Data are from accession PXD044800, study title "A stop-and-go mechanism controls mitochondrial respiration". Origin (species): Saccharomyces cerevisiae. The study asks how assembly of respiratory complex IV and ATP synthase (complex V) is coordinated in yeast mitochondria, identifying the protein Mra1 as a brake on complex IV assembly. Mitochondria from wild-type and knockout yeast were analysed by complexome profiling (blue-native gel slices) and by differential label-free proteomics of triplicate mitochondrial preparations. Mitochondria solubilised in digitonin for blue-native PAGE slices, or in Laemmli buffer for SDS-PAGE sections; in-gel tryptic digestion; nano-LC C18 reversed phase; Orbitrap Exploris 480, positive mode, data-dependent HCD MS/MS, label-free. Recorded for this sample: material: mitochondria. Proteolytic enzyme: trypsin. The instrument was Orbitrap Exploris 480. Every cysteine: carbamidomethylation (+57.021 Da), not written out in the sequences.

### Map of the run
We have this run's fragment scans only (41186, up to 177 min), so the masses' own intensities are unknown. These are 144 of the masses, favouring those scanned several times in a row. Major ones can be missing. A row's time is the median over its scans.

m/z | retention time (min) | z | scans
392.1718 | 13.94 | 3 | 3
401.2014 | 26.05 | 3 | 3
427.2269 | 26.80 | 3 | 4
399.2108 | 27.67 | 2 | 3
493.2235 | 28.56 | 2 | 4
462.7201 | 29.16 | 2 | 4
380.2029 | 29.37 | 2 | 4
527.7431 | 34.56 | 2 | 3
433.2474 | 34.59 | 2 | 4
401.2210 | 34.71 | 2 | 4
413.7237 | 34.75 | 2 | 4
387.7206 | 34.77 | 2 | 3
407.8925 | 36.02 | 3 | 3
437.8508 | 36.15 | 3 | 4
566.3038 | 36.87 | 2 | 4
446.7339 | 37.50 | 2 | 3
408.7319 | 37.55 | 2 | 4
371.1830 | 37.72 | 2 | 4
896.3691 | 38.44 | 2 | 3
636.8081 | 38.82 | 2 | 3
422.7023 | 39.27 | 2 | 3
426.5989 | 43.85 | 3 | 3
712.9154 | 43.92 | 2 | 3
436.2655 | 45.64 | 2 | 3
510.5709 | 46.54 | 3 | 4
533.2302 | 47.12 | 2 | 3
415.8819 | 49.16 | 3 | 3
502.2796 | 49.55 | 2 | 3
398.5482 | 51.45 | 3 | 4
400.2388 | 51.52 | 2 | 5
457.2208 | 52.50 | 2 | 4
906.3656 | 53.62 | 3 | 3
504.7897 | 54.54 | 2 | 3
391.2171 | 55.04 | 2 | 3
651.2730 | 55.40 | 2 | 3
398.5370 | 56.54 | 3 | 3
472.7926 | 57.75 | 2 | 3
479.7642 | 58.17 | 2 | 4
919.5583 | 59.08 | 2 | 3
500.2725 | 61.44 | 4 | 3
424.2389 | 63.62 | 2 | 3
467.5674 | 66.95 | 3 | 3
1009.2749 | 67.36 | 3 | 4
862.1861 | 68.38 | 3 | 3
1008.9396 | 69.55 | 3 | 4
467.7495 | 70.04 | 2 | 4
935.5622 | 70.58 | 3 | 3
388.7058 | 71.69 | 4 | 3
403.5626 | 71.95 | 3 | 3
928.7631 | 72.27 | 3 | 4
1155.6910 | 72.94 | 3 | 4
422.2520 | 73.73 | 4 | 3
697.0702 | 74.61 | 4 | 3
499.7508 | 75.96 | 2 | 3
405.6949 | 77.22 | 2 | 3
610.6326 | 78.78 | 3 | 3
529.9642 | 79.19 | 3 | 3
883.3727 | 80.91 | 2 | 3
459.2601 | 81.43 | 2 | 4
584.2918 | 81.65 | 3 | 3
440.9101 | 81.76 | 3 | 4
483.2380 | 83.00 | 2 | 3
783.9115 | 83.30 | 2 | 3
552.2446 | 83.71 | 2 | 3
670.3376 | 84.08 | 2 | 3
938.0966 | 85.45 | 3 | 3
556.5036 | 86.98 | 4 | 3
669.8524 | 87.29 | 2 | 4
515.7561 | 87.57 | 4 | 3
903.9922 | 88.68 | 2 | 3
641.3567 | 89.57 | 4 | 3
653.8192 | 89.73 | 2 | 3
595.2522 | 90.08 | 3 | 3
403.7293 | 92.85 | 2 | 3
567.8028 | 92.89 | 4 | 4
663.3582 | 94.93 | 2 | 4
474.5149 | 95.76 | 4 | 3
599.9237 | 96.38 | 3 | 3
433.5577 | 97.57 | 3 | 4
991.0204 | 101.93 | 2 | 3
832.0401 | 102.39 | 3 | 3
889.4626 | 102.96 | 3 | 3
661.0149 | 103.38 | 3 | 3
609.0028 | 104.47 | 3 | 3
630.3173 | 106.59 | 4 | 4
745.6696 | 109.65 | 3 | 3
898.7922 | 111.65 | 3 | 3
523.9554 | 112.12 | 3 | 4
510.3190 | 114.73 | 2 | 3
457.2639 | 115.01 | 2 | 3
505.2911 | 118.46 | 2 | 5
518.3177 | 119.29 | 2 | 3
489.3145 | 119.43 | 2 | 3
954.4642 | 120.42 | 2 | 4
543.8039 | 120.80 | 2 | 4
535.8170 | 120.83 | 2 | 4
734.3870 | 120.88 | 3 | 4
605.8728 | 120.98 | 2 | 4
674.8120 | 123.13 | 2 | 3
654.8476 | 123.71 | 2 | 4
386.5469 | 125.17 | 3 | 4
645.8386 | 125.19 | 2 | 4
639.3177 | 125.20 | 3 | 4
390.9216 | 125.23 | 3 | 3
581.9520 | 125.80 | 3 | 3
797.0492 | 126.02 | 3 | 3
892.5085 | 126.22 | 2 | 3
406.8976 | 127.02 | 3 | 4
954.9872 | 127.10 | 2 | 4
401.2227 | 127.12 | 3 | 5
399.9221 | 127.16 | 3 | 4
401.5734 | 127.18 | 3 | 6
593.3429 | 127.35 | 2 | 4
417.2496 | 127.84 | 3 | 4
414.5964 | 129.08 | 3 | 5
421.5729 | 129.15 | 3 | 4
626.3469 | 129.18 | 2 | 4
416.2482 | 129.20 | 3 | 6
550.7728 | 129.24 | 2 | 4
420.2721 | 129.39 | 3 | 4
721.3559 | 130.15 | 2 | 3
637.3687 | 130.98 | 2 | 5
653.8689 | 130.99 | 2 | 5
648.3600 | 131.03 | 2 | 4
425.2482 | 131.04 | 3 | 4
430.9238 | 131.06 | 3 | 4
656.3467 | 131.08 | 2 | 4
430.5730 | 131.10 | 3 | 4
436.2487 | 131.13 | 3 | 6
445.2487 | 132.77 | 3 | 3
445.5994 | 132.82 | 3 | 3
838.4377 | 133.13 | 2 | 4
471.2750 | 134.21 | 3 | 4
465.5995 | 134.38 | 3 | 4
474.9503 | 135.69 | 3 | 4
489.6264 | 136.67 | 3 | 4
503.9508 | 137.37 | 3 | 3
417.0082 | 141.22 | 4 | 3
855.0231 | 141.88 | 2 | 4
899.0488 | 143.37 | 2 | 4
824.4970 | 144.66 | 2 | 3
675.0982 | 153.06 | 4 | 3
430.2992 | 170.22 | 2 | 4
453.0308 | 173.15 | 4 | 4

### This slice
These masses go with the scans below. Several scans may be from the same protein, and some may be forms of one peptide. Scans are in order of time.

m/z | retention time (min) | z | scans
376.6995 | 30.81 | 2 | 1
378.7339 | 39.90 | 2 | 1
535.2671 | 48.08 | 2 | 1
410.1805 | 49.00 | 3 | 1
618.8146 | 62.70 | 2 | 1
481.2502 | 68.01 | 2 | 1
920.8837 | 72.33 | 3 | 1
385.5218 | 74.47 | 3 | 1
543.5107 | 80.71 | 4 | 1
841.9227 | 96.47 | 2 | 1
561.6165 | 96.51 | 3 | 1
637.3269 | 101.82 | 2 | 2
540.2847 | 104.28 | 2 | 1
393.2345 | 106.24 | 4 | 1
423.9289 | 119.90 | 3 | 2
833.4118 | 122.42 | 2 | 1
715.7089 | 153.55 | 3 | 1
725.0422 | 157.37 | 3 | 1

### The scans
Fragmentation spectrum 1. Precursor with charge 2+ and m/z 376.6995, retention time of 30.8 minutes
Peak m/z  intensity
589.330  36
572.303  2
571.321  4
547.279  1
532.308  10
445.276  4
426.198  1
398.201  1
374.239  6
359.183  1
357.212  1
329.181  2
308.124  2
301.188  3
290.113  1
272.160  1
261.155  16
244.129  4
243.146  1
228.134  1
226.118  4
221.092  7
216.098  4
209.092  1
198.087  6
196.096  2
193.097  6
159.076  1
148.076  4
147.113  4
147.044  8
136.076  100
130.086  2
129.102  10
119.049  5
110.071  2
Likeliest peptide: YGSALNK
Confidence: 99%
Not ruled out: nothing close
Fragment assignments: 147.11 -> y1, 261.16 -> y2, 374.24 -> y3, 445.28 -> y4, 532.31 -> y5, 589.33 -> y6, 221.09 -> b2, 308.12 -> b3, 129.10 -> y1-H2O, 130.09 -> y1-NH3, 243.15 -> y2-H2O, 244.13 -> y2-NH3, 357.21 -> y3-NH3, 571.32 -> y6-H2O, 572.30 -> y6-NH3, 290.11 -> b3-H2O, 193.10 -> a2, 159.08 -> int SA, 198.09 -> int GSA-H2O, 216.10 -> int GSA, 228.13 -> int LN, 272.16 -> int SAL, 329.18 -> int GSAL, 136.08 -> Y immonium

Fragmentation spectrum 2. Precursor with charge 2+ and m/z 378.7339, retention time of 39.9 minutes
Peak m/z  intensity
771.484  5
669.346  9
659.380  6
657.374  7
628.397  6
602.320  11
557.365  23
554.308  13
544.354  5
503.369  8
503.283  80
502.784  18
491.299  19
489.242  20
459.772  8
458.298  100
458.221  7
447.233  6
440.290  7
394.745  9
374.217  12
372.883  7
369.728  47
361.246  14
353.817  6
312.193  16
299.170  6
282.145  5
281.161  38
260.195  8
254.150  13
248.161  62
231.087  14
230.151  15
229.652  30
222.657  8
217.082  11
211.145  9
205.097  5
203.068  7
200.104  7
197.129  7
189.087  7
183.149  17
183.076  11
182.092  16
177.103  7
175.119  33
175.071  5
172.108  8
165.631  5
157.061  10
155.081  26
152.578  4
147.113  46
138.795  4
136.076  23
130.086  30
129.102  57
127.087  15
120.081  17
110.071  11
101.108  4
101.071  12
Likeliest peptide: QAVPLTK
Confidence: 99%
Not ruled out: nothing close
Fragment assignments: 147.11 -> y1, 248.16 -> y2, 361.25 -> y3, 458.30 -> y4, 229.65 -> y4++, 557.37 -> y5, 628.40 -> y6, 200.10 -> b2, 299.17 -> b3, 129.10 -> y1-H2O, 130.09 -> y1-NH3, 230.15 -> y2-H2O, 440.29 -> y4-H2O, 182.09 -> b2-H2O, 183.08 -> b2-NH3, 281.16 -> b3-H2O, 282.15 -> b3-NH3, 491.30 -> b5-H2O, 101.07 -> a1, 172.11 -> a2, 369.73 -> p-H2O++, 183.15 -> int PL-CO, 197.13 -> int VP, 211.15 -> int PL, 312.19 -> int PLT, 101.11 -> K immonium

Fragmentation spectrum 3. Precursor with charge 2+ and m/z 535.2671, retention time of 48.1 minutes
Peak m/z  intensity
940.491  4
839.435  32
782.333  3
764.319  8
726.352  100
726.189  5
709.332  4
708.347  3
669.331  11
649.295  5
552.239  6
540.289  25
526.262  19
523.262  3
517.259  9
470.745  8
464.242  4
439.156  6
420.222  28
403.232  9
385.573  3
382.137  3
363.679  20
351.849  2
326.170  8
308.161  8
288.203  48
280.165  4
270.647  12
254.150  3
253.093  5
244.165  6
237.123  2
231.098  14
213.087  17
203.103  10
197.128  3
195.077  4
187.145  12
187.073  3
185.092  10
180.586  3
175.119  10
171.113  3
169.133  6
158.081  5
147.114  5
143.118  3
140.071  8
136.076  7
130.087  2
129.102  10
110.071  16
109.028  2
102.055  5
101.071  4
Likeliest peptide: ETIGEHDLR
Confidence: 99%
Not ruled out: nothing close
Fragment assignments: 175.12 -> y1, 288.20 -> y2, 403.23 -> y3, 540.29 -> y4, 270.65 -> y4++, 669.33 -> y5, 726.35 -> y6, 363.68 -> y6++, 839.44 -> y7, 420.22 -> y7++, 940.49 -> y8, 470.75 -> y8++, 231.10 -> b2, 782.33 -> b7, 523.26 -> y4-NH3, 708.35 -> y6-H2O, 709.33 -> y6-NH3, 213.09 -> b2-H2O, 326.17 -> b3-H2O, 649.30 -> b6-H2O, 764.32 -> b7-H2O, 102.06 -> a1, 203.10 -> a2, 526.26 -> p-H2O++, 143.12 -> int IG-CO, 171.11 -> int IG, 187.07 -> int GE, 253.09 -> int HD, 382.14 -> int EHD, 439.16 -> int GEHD, 110.07 -> H immonium

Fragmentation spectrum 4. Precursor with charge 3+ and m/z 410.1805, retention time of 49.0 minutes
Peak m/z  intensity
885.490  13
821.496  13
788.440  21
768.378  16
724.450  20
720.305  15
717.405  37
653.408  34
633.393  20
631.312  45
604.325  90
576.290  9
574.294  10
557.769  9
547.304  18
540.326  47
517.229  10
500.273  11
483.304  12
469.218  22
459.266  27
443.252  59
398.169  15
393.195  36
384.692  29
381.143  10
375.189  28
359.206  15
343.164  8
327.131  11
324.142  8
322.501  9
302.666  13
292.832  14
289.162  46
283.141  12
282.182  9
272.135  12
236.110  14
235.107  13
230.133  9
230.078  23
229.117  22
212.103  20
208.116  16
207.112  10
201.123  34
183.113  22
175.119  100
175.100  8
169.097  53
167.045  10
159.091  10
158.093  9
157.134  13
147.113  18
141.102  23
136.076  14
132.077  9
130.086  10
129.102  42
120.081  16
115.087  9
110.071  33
Likeliest peptide: NCWHGDGINR
Confidence: 99%
Not ruled out: nothing close
Fragment assignments: 175.12 -> y1, 289.16 -> y2, 459.27 -> y4, 230.13 -> y4++, 574.29 -> y5, 631.31 -> y6, 768.38 -> y7, 384.69 -> y7++, 158.09 -> y1-NH3, 272.14 -> y2-NH3, 469.22 -> y8-NH3++, 230.08 -> int GDG, 110.07 -> H immonium, 159.09 -> W immonium
Further peaks fit a co-eluting peptide: LDNPAIGPM[Oxidation]RK/3 at m/z 409.89, with 147.11 -> y1, 229.12 -> b2, 343.16 -> b3, 547.30 -> y4, 604.33 -> y5, 717.41 -> y6, 788.44 -> y7

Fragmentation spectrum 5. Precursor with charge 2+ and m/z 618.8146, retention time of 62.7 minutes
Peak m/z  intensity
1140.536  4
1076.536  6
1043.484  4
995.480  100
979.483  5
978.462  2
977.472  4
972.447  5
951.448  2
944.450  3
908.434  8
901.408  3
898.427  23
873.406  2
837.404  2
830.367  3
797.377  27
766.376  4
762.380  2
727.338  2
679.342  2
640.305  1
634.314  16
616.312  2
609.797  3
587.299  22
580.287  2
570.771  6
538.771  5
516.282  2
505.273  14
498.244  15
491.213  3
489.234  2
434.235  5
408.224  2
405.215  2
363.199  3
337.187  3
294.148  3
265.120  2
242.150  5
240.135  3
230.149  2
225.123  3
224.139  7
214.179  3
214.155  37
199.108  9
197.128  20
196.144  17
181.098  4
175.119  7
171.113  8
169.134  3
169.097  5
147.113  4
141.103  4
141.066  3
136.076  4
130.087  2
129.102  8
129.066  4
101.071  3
Likeliest peptide: QLPTYEAASTR
Confidence: 99%
Not ruled out: nothing close
Fragment assignments: 175.12 -> y1, 363.20 -> y3, 434.24 -> y4, 505.27 -> y5, 634.31 -> y6, 797.38 -> y7, 898.43 -> y8, 995.48 -> y9, 498.24 -> y9++, 242.15 -> b2, 977.47 -> y9-H2O, 978.46 -> y9-NH3, 489.23 -> y9-H2O++, 224.14 -> b2-H2O, 225.12 -> b2-NH3, 101.07 -> a1, 214.16 -> a2, 171.11 -> int PT-CO, 181.10 -> int PT-H2O, 199.11 -> int PT, 265.12 -> int TY, 491.21 -> int PTYE, 136.08 -> Y immonium

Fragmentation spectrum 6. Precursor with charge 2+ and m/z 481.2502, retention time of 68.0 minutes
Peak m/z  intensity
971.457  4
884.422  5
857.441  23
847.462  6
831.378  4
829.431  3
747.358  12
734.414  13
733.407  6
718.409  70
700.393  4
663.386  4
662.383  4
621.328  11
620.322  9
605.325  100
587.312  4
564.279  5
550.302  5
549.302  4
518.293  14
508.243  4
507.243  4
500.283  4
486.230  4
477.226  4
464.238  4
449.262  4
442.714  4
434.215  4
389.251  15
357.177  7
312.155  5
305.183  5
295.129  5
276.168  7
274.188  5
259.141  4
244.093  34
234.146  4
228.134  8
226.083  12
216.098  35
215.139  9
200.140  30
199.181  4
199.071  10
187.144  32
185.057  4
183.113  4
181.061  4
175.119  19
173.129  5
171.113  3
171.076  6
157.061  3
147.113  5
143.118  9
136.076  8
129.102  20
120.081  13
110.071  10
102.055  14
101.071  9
Likeliest peptide: NEISELTR
Confidence: 99%
Not ruled out: nothing close
Fragment assignments: 175.12 -> y1, 276.17 -> y2, 389.25 -> y3, 518.29 -> y4, 605.33 -> y5, 718.41 -> y6, 244.09 -> b2, 357.18 -> b3, 259.14 -> y2-NH3, 500.28 -> y4-H2O, 587.31 -> y5-H2O, 700.39 -> y6-H2O, 226.08 -> b2-H2O, 216.10 -> a2, 187.14 -> int LT-CO, 215.14 -> int LT, 102.06 -> E immonium
Further peaks fit a co-eluting peptide: NLILSDASK/2 at m/z 480.77, with 147.11 -> y1, 228.13 -> b2, 234.15 -> y2, 305.18 -> y3, 507.24 -> y5, 620.32 -> y6, 733.41 -> y7

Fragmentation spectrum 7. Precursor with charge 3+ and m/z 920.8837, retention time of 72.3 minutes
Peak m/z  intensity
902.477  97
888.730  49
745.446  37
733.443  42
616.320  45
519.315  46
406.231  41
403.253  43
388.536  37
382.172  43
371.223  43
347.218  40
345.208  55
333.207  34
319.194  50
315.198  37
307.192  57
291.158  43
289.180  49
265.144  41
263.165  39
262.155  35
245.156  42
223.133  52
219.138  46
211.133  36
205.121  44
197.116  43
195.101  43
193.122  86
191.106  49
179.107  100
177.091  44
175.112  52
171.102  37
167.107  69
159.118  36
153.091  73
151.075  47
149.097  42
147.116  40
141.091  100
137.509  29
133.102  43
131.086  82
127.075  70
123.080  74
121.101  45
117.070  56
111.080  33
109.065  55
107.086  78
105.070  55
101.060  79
Likeliest peptide: no peptide assigned

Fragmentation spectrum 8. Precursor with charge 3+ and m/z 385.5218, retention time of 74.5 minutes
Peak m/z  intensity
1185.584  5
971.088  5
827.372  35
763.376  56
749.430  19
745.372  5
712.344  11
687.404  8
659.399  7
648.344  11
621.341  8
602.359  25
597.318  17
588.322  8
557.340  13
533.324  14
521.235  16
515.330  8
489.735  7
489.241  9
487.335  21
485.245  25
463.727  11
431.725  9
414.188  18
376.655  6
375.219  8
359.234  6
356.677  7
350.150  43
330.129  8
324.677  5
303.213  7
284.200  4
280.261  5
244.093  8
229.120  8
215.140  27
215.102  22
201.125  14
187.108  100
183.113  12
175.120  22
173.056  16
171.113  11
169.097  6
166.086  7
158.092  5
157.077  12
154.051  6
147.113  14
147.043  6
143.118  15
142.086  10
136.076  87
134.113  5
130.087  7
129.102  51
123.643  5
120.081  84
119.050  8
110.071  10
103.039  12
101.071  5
Likeliest peptide: LDVDDFM[Oxidation]RK
Confidence: 99%
Not ruled out: nothing close
Fragment assignments: 147.11 -> y1, 303.21 -> y2, 597.32 -> y4, 712.34 -> y5, 356.68 -> y5++, 827.37 -> y6, 414.19 -> y6++, 463.73 -> y7++, 521.24 -> y8++, 229.12 -> b2, 129.10 -> y1-H2O, 130.09 -> y1-NH3, 648.34 -> y5-CH4SO, 324.68 -> y5-CH4SO++, 763.38 -> y6-CH4SO, 431.73 -> y7-CH4SO++, 489.24 -> y8-CH4SO++, 201.13 -> a2, 330.13 -> int DVD, 120.08 -> F immonium

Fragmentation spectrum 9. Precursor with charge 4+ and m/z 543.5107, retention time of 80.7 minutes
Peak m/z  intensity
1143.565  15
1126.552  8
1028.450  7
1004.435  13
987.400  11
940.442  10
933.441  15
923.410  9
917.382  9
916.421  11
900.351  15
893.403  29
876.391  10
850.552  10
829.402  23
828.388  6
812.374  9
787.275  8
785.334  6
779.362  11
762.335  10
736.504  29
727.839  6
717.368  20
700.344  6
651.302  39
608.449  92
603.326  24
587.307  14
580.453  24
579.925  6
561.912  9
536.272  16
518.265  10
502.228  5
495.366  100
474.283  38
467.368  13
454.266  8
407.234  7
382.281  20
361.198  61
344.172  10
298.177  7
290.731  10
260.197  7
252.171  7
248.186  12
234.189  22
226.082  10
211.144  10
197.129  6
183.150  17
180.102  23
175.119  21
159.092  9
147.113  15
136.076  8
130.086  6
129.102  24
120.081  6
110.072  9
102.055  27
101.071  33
Likeliest peptide: LM[Oxidation]THDGNDKPLSENEIWR
Confidence: 98%
Not ruled out: nothing close
Fragment assignments: 175.12 -> y1, 361.20 -> y2, 474.28 -> y3, 603.33 -> y4, 717.37 -> y5, 933.44 -> y7, 900.35 -> b8, 1028.45 -> b9, 727.84 -> b13++, 344.17 -> y2-NH3, 700.34 -> y5-NH3, 916.42 -> y7-NH3, 1126.55 -> y9-NH3, 197.13 -> b2-CH4SO, 298.18 -> b3-CH4SO, 454.27 -> int DKPL, 102.06 -> E immonium, 110.07 -> H immonium, 159.09 -> W immonium

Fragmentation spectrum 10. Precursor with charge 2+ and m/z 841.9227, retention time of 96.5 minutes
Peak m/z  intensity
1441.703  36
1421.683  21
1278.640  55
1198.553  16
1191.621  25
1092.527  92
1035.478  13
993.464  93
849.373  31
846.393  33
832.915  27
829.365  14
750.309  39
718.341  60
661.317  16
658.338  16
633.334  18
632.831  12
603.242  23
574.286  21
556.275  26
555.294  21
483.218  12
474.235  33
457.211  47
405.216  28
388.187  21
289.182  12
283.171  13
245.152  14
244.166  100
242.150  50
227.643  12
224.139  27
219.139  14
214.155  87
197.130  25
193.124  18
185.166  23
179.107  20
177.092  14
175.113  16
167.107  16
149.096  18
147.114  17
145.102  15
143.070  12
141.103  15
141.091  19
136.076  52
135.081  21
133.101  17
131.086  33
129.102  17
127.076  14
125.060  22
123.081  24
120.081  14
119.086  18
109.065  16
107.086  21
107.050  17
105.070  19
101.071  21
Likeliest peptide: QLYSVVFQGSQSDPK
Confidence: 99%
Not ruled out: nothing close
Fragment assignments: 147.11 -> y1, 244.17 -> y2, 574.29 -> y5, 661.32 -> y6, 718.34 -> y7, 846.39 -> y8, 993.46 -> y9, 1092.53 -> y10, 1191.62 -> y11, 1278.64 -> y12, 1441.70 -> y13, 242.15 -> b2, 405.22 -> b3, 129.10 -> y1-H2O, 556.28 -> y5-H2O, 829.37 -> y8-NH3, 224.14 -> b2-H2O, 388.19 -> b3-NH3, 474.24 -> b4-H2O, 1421.68 -> b13-H2O, 101.07 -> a1, 214.16 -> a2, 832.92 -> p-H2O++, 120.08 -> F immonium, 136.08 -> Y immonium

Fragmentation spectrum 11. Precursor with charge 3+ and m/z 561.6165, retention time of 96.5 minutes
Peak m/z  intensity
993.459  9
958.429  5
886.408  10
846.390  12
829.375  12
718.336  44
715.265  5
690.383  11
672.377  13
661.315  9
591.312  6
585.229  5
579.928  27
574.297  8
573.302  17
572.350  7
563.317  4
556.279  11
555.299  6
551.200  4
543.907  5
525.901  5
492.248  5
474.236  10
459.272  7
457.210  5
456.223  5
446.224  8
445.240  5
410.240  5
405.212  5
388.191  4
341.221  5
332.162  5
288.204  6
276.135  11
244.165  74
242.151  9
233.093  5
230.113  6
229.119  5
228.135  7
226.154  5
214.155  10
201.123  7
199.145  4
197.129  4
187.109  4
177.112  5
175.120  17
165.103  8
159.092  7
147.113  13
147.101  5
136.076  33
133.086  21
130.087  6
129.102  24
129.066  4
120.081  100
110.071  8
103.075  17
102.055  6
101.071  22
Same neutral mass as scan 10, in a different charge state and at about the same time. Recurring here: scan 10's b2, b3, y1, y2, y6, y7, y8 and y9.
Likeliest peptide: QLYSVVFQGSQSDPK
Confidence: 99%
Not ruled out: nothing close
Fragment assignments: 147.11 -> y1, 244.17 -> y2, 446.22 -> y4, 661.32 -> y6, 718.34 -> y7, 846.39 -> y8, 993.46 -> y9, 242.15 -> b2, 405.21 -> b3, 492.25 -> b4, 591.31 -> b5, 690.38 -> b6, 129.10 -> y1-H2O, 130.09 -> y1-NH3, 226.15 -> y2-H2O, 556.28 -> y5-H2O, 829.38 -> y8-NH3, 388.19 -> b3-NH3, 474.24 -> b4-H2O, 573.30 -> b5-H2O, 672.38 -> b6-H2O, 101.07 -> a1, 214.16 -> a2, 563.32 -> a5, 187.11 -> int SV, 199.15 -> int VV, 276.14 -> int FQ, 120.08 -> F immonium, 136.08 -> Y immonium

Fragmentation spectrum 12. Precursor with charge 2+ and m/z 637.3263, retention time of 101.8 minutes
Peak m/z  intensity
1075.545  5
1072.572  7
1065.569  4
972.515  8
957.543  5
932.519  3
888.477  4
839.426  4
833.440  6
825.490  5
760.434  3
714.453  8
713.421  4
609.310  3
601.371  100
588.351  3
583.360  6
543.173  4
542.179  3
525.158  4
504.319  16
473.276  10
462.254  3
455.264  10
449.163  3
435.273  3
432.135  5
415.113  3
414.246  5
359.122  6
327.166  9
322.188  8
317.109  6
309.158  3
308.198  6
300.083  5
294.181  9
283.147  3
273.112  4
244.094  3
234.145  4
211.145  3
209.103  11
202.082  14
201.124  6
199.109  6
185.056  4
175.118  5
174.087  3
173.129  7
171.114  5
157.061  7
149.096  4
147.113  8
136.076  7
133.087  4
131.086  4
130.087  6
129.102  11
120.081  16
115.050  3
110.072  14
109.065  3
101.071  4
Likeliest peptide: SNDDQIPPLFK
Confidence: 99%
Not ruled out: nothing close
Fragment assignments: 147.11 -> y1, 294.18 -> y2, 504.32 -> y4, 601.37 -> y5, 714.45 -> y6, 957.54 -> y8, 1072.57 -> y9, 202.08 -> b2, 317.11 -> b3, 432.14 -> b4, 129.10 -> y1-H2O, 130.09 -> y1-NH3, 825.49 -> y7-NH3, 185.06 -> b2-NH3, 300.08 -> b3-NH3, 415.11 -> b4-NH3, 542.18 -> b5-H2O, 543.17 -> b5-NH3, 174.09 -> a2, 211.15 -> int IP, 244.09 -> int DQ, 308.20 -> int IPP, 359.12 -> int DDQ, 455.26 -> int PPLF, 101.07 -> Q immonium, 120.08 -> F immonium

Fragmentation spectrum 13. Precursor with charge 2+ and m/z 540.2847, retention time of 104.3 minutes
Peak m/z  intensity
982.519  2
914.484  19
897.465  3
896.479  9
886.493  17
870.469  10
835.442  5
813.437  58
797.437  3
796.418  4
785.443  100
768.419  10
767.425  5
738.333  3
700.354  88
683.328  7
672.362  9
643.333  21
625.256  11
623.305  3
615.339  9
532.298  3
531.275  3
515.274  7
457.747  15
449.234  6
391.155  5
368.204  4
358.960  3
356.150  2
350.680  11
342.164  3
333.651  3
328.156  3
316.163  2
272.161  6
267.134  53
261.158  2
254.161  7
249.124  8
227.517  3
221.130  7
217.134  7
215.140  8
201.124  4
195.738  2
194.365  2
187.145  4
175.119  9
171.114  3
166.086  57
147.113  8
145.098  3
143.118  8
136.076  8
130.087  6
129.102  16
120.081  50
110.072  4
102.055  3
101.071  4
Likeliest peptide: RPNFQGITF
Confidence: 99%
Not ruled out: nothing close
Fragment assignments: 166.09 -> y1, 267.13 -> y2, 254.16 -> b2, 368.20 -> b3, 515.27 -> b4, 643.33 -> b5, 700.35 -> b6, 350.68 -> b6++, 813.44 -> b7, 914.48 -> b8, 457.75 -> b8++, 249.12 -> y2-H2O, 683.33 -> b6-NH3, 342.16 -> b6-NH3++, 796.42 -> b7-NH3, 896.48 -> b8-H2O, 897.47 -> b8-NH3, 449.23 -> b8-NH3++, 615.34 -> a5, 672.36 -> a6, 785.44 -> a7, 886.49 -> a8, 143.12 -> int GI-CO, 171.11 -> int GI, 187.15 -> int IT-CO, 215.14 -> int IT, 272.16 -> int GIT, 101.07 -> Q immonium, 120.08 -> F immonium

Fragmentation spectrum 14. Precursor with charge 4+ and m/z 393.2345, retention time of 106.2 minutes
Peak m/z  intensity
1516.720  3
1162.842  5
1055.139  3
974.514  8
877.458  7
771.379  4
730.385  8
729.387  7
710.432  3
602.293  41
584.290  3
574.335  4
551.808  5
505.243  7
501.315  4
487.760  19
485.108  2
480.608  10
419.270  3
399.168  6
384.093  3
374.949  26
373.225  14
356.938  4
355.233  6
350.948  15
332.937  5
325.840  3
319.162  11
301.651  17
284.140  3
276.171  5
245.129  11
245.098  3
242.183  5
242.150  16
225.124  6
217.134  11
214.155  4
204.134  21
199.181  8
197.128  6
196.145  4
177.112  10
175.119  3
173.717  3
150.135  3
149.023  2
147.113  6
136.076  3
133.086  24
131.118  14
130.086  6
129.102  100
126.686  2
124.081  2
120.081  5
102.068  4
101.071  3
Likeliest peptide: LQLLKPFKPWDGK
Confidence: 99%
Not ruled out: nothing close
Fragment assignments: 147.11 -> y1, 204.13 -> y2, 319.16 -> y3, 505.24 -> y4, 602.29 -> y5, 301.65 -> y5++, 730.39 -> y6, 877.46 -> y7, 974.51 -> y8, 487.76 -> y8++, 551.81 -> y9++, 242.15 -> b2, 355.23 -> b3, 129.10 -> y1-H2O, 130.09 -> y1-NH3, 584.29 -> y5-H2O, 225.12 -> b2-NH3, 214.16 -> a2, 373.23 -> int KPF, 399.17 -> int PWD, 771.38 -> int PFKPWD, 101.07 -> Q immonium, 120.08 -> F immonium

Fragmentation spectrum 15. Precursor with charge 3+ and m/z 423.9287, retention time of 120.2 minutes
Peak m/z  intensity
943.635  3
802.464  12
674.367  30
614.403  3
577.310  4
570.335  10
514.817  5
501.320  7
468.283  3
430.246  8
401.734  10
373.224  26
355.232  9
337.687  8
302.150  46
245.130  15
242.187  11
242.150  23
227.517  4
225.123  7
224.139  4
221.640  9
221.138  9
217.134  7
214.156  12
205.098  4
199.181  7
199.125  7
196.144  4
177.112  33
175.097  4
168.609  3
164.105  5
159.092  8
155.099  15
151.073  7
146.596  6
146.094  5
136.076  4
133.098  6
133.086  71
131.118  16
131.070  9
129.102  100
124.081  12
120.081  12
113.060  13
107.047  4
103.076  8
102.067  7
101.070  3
Against scan 14, the neutral mass is about 300.14 Da lighter. Recurring here: that scan's b2 and b3. Moved by the same mass: that scan's y4 to 205.10 (y1 here), y5 to 302.15 (y2 here), y6 to 430.25 (y3 here), y7 to 577.31 (y4 here), y8 to 674.37 (y5 here).
Likeliest peptide: LQLLKPFKPW
Confidence: 99%
Not ruled out: nothing close
Fragment assignments: 205.10 -> y1, 302.15 -> y2, 430.25 -> y3, 577.31 -> y4, 674.37 -> y5, 337.69 -> y5++, 802.46 -> y6, 401.73 -> y6++, 514.82 -> y8++, 242.15 -> b2, 355.23 -> b3, 570.34 -> y9-NH3++, 224.14 -> b2-H2O, 225.12 -> b2-NH3, 214.16 -> a2, 373.22 -> int KPF, 501.32 -> int KPFK, 101.07 -> Q immonium, 120.08 -> F immonium, 159.09 -> W immonium

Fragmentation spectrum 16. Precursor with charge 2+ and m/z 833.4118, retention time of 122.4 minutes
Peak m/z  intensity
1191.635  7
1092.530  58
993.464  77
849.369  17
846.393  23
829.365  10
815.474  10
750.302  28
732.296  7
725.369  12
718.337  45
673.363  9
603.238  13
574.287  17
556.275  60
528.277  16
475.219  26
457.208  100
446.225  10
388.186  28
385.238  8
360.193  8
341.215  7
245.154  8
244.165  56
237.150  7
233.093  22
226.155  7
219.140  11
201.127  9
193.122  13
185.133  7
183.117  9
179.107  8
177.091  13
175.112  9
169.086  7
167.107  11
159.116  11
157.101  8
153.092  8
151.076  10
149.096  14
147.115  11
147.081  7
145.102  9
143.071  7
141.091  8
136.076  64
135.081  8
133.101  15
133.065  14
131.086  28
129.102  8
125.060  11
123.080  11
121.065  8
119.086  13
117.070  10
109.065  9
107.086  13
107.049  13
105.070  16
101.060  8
Compared with scan 11, the neutral mass is about 17.02 Da lighter. Recurring here: scan 11's y1, y2, y4, y7, y8 and y9. Shifted by that mass: that scan's b3 to 388.19, b4 to 475.22, b5 to 574.29.
Likeliest peptide: [Gln->pyro-Glu]-QLYSVVFQGSQSDPK
Confidence: 99%
Not ruled out: nothing close
Fragment assignments: 147.12 -> y1, 244.17 -> y2, 446.23 -> y4, 718.34 -> y7, 846.39 -> y8, 993.46 -> y9, 388.19 -> b3, 475.22 -> b4, 574.29 -> b5, 1092.53 -> b10, 129.10 -> y1-H2O, 226.16 -> y2-H2O, 829.37 -> y8-NH3, 457.21 -> b4-H2O, 556.28 -> b5-H2O, 360.19 -> a3, 136.08 -> Y immonium

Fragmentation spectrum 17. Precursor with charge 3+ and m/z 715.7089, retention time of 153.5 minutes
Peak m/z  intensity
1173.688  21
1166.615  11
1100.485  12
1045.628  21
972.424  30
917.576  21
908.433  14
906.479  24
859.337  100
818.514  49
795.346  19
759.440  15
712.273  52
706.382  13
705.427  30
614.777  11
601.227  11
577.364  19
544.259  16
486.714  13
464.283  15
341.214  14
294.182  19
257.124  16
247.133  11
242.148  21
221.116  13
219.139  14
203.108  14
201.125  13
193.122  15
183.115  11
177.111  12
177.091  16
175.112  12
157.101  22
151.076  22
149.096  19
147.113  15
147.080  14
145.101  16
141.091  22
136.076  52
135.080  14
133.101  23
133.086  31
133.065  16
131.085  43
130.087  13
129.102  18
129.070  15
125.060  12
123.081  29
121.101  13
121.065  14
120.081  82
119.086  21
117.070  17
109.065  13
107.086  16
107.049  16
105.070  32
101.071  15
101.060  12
Likeliest peptide: HGM[Oxidation]SPDAFIQQVIQLAVFK
Confidence: 99%
Not ruled out: nothing close
Fragment assignments: 147.11 -> y1, 294.18 -> y2, 464.28 -> y4, 577.36 -> y5, 705.43 -> y6, 818.51 -> y7, 917.58 -> y8, 1045.63 -> y9, 1173.69 -> y10, 712.27 -> b7, 859.34 -> b8, 972.42 -> b9, 486.71 -> b9++, 1100.49 -> b10, 614.78 -> b11++, 129.10 -> y1-H2O, 130.09 -> y1-NH3, 101.07 -> Q immonium, 120.08 -> F immonium

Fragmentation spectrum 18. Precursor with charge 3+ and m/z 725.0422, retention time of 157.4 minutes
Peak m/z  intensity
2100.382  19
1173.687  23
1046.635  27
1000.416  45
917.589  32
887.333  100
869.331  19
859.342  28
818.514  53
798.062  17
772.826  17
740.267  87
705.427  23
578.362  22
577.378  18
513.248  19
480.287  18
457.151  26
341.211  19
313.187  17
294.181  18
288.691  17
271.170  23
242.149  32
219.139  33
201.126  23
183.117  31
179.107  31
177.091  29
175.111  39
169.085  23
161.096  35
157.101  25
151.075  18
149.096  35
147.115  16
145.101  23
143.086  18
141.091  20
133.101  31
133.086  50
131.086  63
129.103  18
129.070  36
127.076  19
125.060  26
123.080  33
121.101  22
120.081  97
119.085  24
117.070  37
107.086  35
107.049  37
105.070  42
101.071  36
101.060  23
Relative to scan 17, this peptide measures about 28.00 Da heavier. The peaks in common include that scan's y1, y2, y5, y6, y7, y8 and y10. Moved by the same mass: that scan's b7 to 740.27, b8 to 887.33, b9 to 1000.42.
Likeliest peptide: [Formyl]-HGM[Oxidation]SPDAFIQQVIQLAVFK
Confidence: 75%
Not ruled out: HGM[Oxidation]S[Formyl]PDAFIQQVIQLAVFK [5%]
The peaks do not settle the modification site.
Fragment assignments (top candidate): 147.12 -> y1, 294.18 -> y2, 577.38 -> y5, 705.43 -> y6, 818.51 -> y7, 917.59 -> y8, 1173.69 -> y10, 457.15 -> b4, 740.27 -> b7, 887.33 -> b8, 1000.42 -> b9, 129.10 -> y1-H2O, 869.33 -> b8-H2O, 859.34 -> a8, 313.19 -> int QLA, 101.07 -> Q immonium, 120.08 -> F immonium

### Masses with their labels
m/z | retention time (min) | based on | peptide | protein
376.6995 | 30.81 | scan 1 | YGSALNK | ACO1
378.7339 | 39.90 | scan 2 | QAVPLTK | NIT3
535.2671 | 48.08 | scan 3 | ETIGEHDLR | CAT2
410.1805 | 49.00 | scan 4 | NCWHGDGINR | CAT2
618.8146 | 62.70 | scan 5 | QLPTYEAASTR | CAT2
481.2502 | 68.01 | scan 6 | NEISELTR | -
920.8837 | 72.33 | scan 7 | no label | -
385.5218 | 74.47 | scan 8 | LDVDDFM[Oxidation]RK | CAT2
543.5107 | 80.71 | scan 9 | LM[Oxidation]THDGNDKPLSENEIWR | CAT2
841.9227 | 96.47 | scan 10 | QLYSVVFQGSQSDPK | CAT2
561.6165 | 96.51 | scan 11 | QLYSVVFQGSQSDPK | CAT2
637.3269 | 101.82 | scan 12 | SNDDQIPPLFK | CAT2
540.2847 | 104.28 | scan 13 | RPNFQGITF | CAT2
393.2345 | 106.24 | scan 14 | LQLLKPFKPWDGK | ACO1
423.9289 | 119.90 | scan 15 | LQLLKPFKPW | ACO1
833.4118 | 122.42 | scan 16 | [Gln->pyro-Glu]-QLYSVVFQGSQSDPK | CAT2
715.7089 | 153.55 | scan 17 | HGM[Oxidation]SPDAFIQQVIQLAVFK | CAT2
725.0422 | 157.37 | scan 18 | [Formyl]-HGM[Oxidation]SPDAFIQQVIQLAVFK (uncertain) | CAT2, if the peptide is right

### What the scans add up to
- Scans 1, 14 and 15: 3 peptides of Aconitate hydratase, mitochondrial (ACO1, P19414). These scans cover residues 562-574 and 765-771 of its 778 residues.
- Scans 3, 4, 5, 8, 9, 10, 11, 12, 13, 16 and 17: 9 peptides of Carnitine O-acetyltransferase, mitochondrial (CAT2, P32796). These scans cover residues 60-68, 256-288, 347-356, 400-408, 444-452, 467-485, 490-500 and 571-581 of its 670 residues. Scan 18 may belong here too.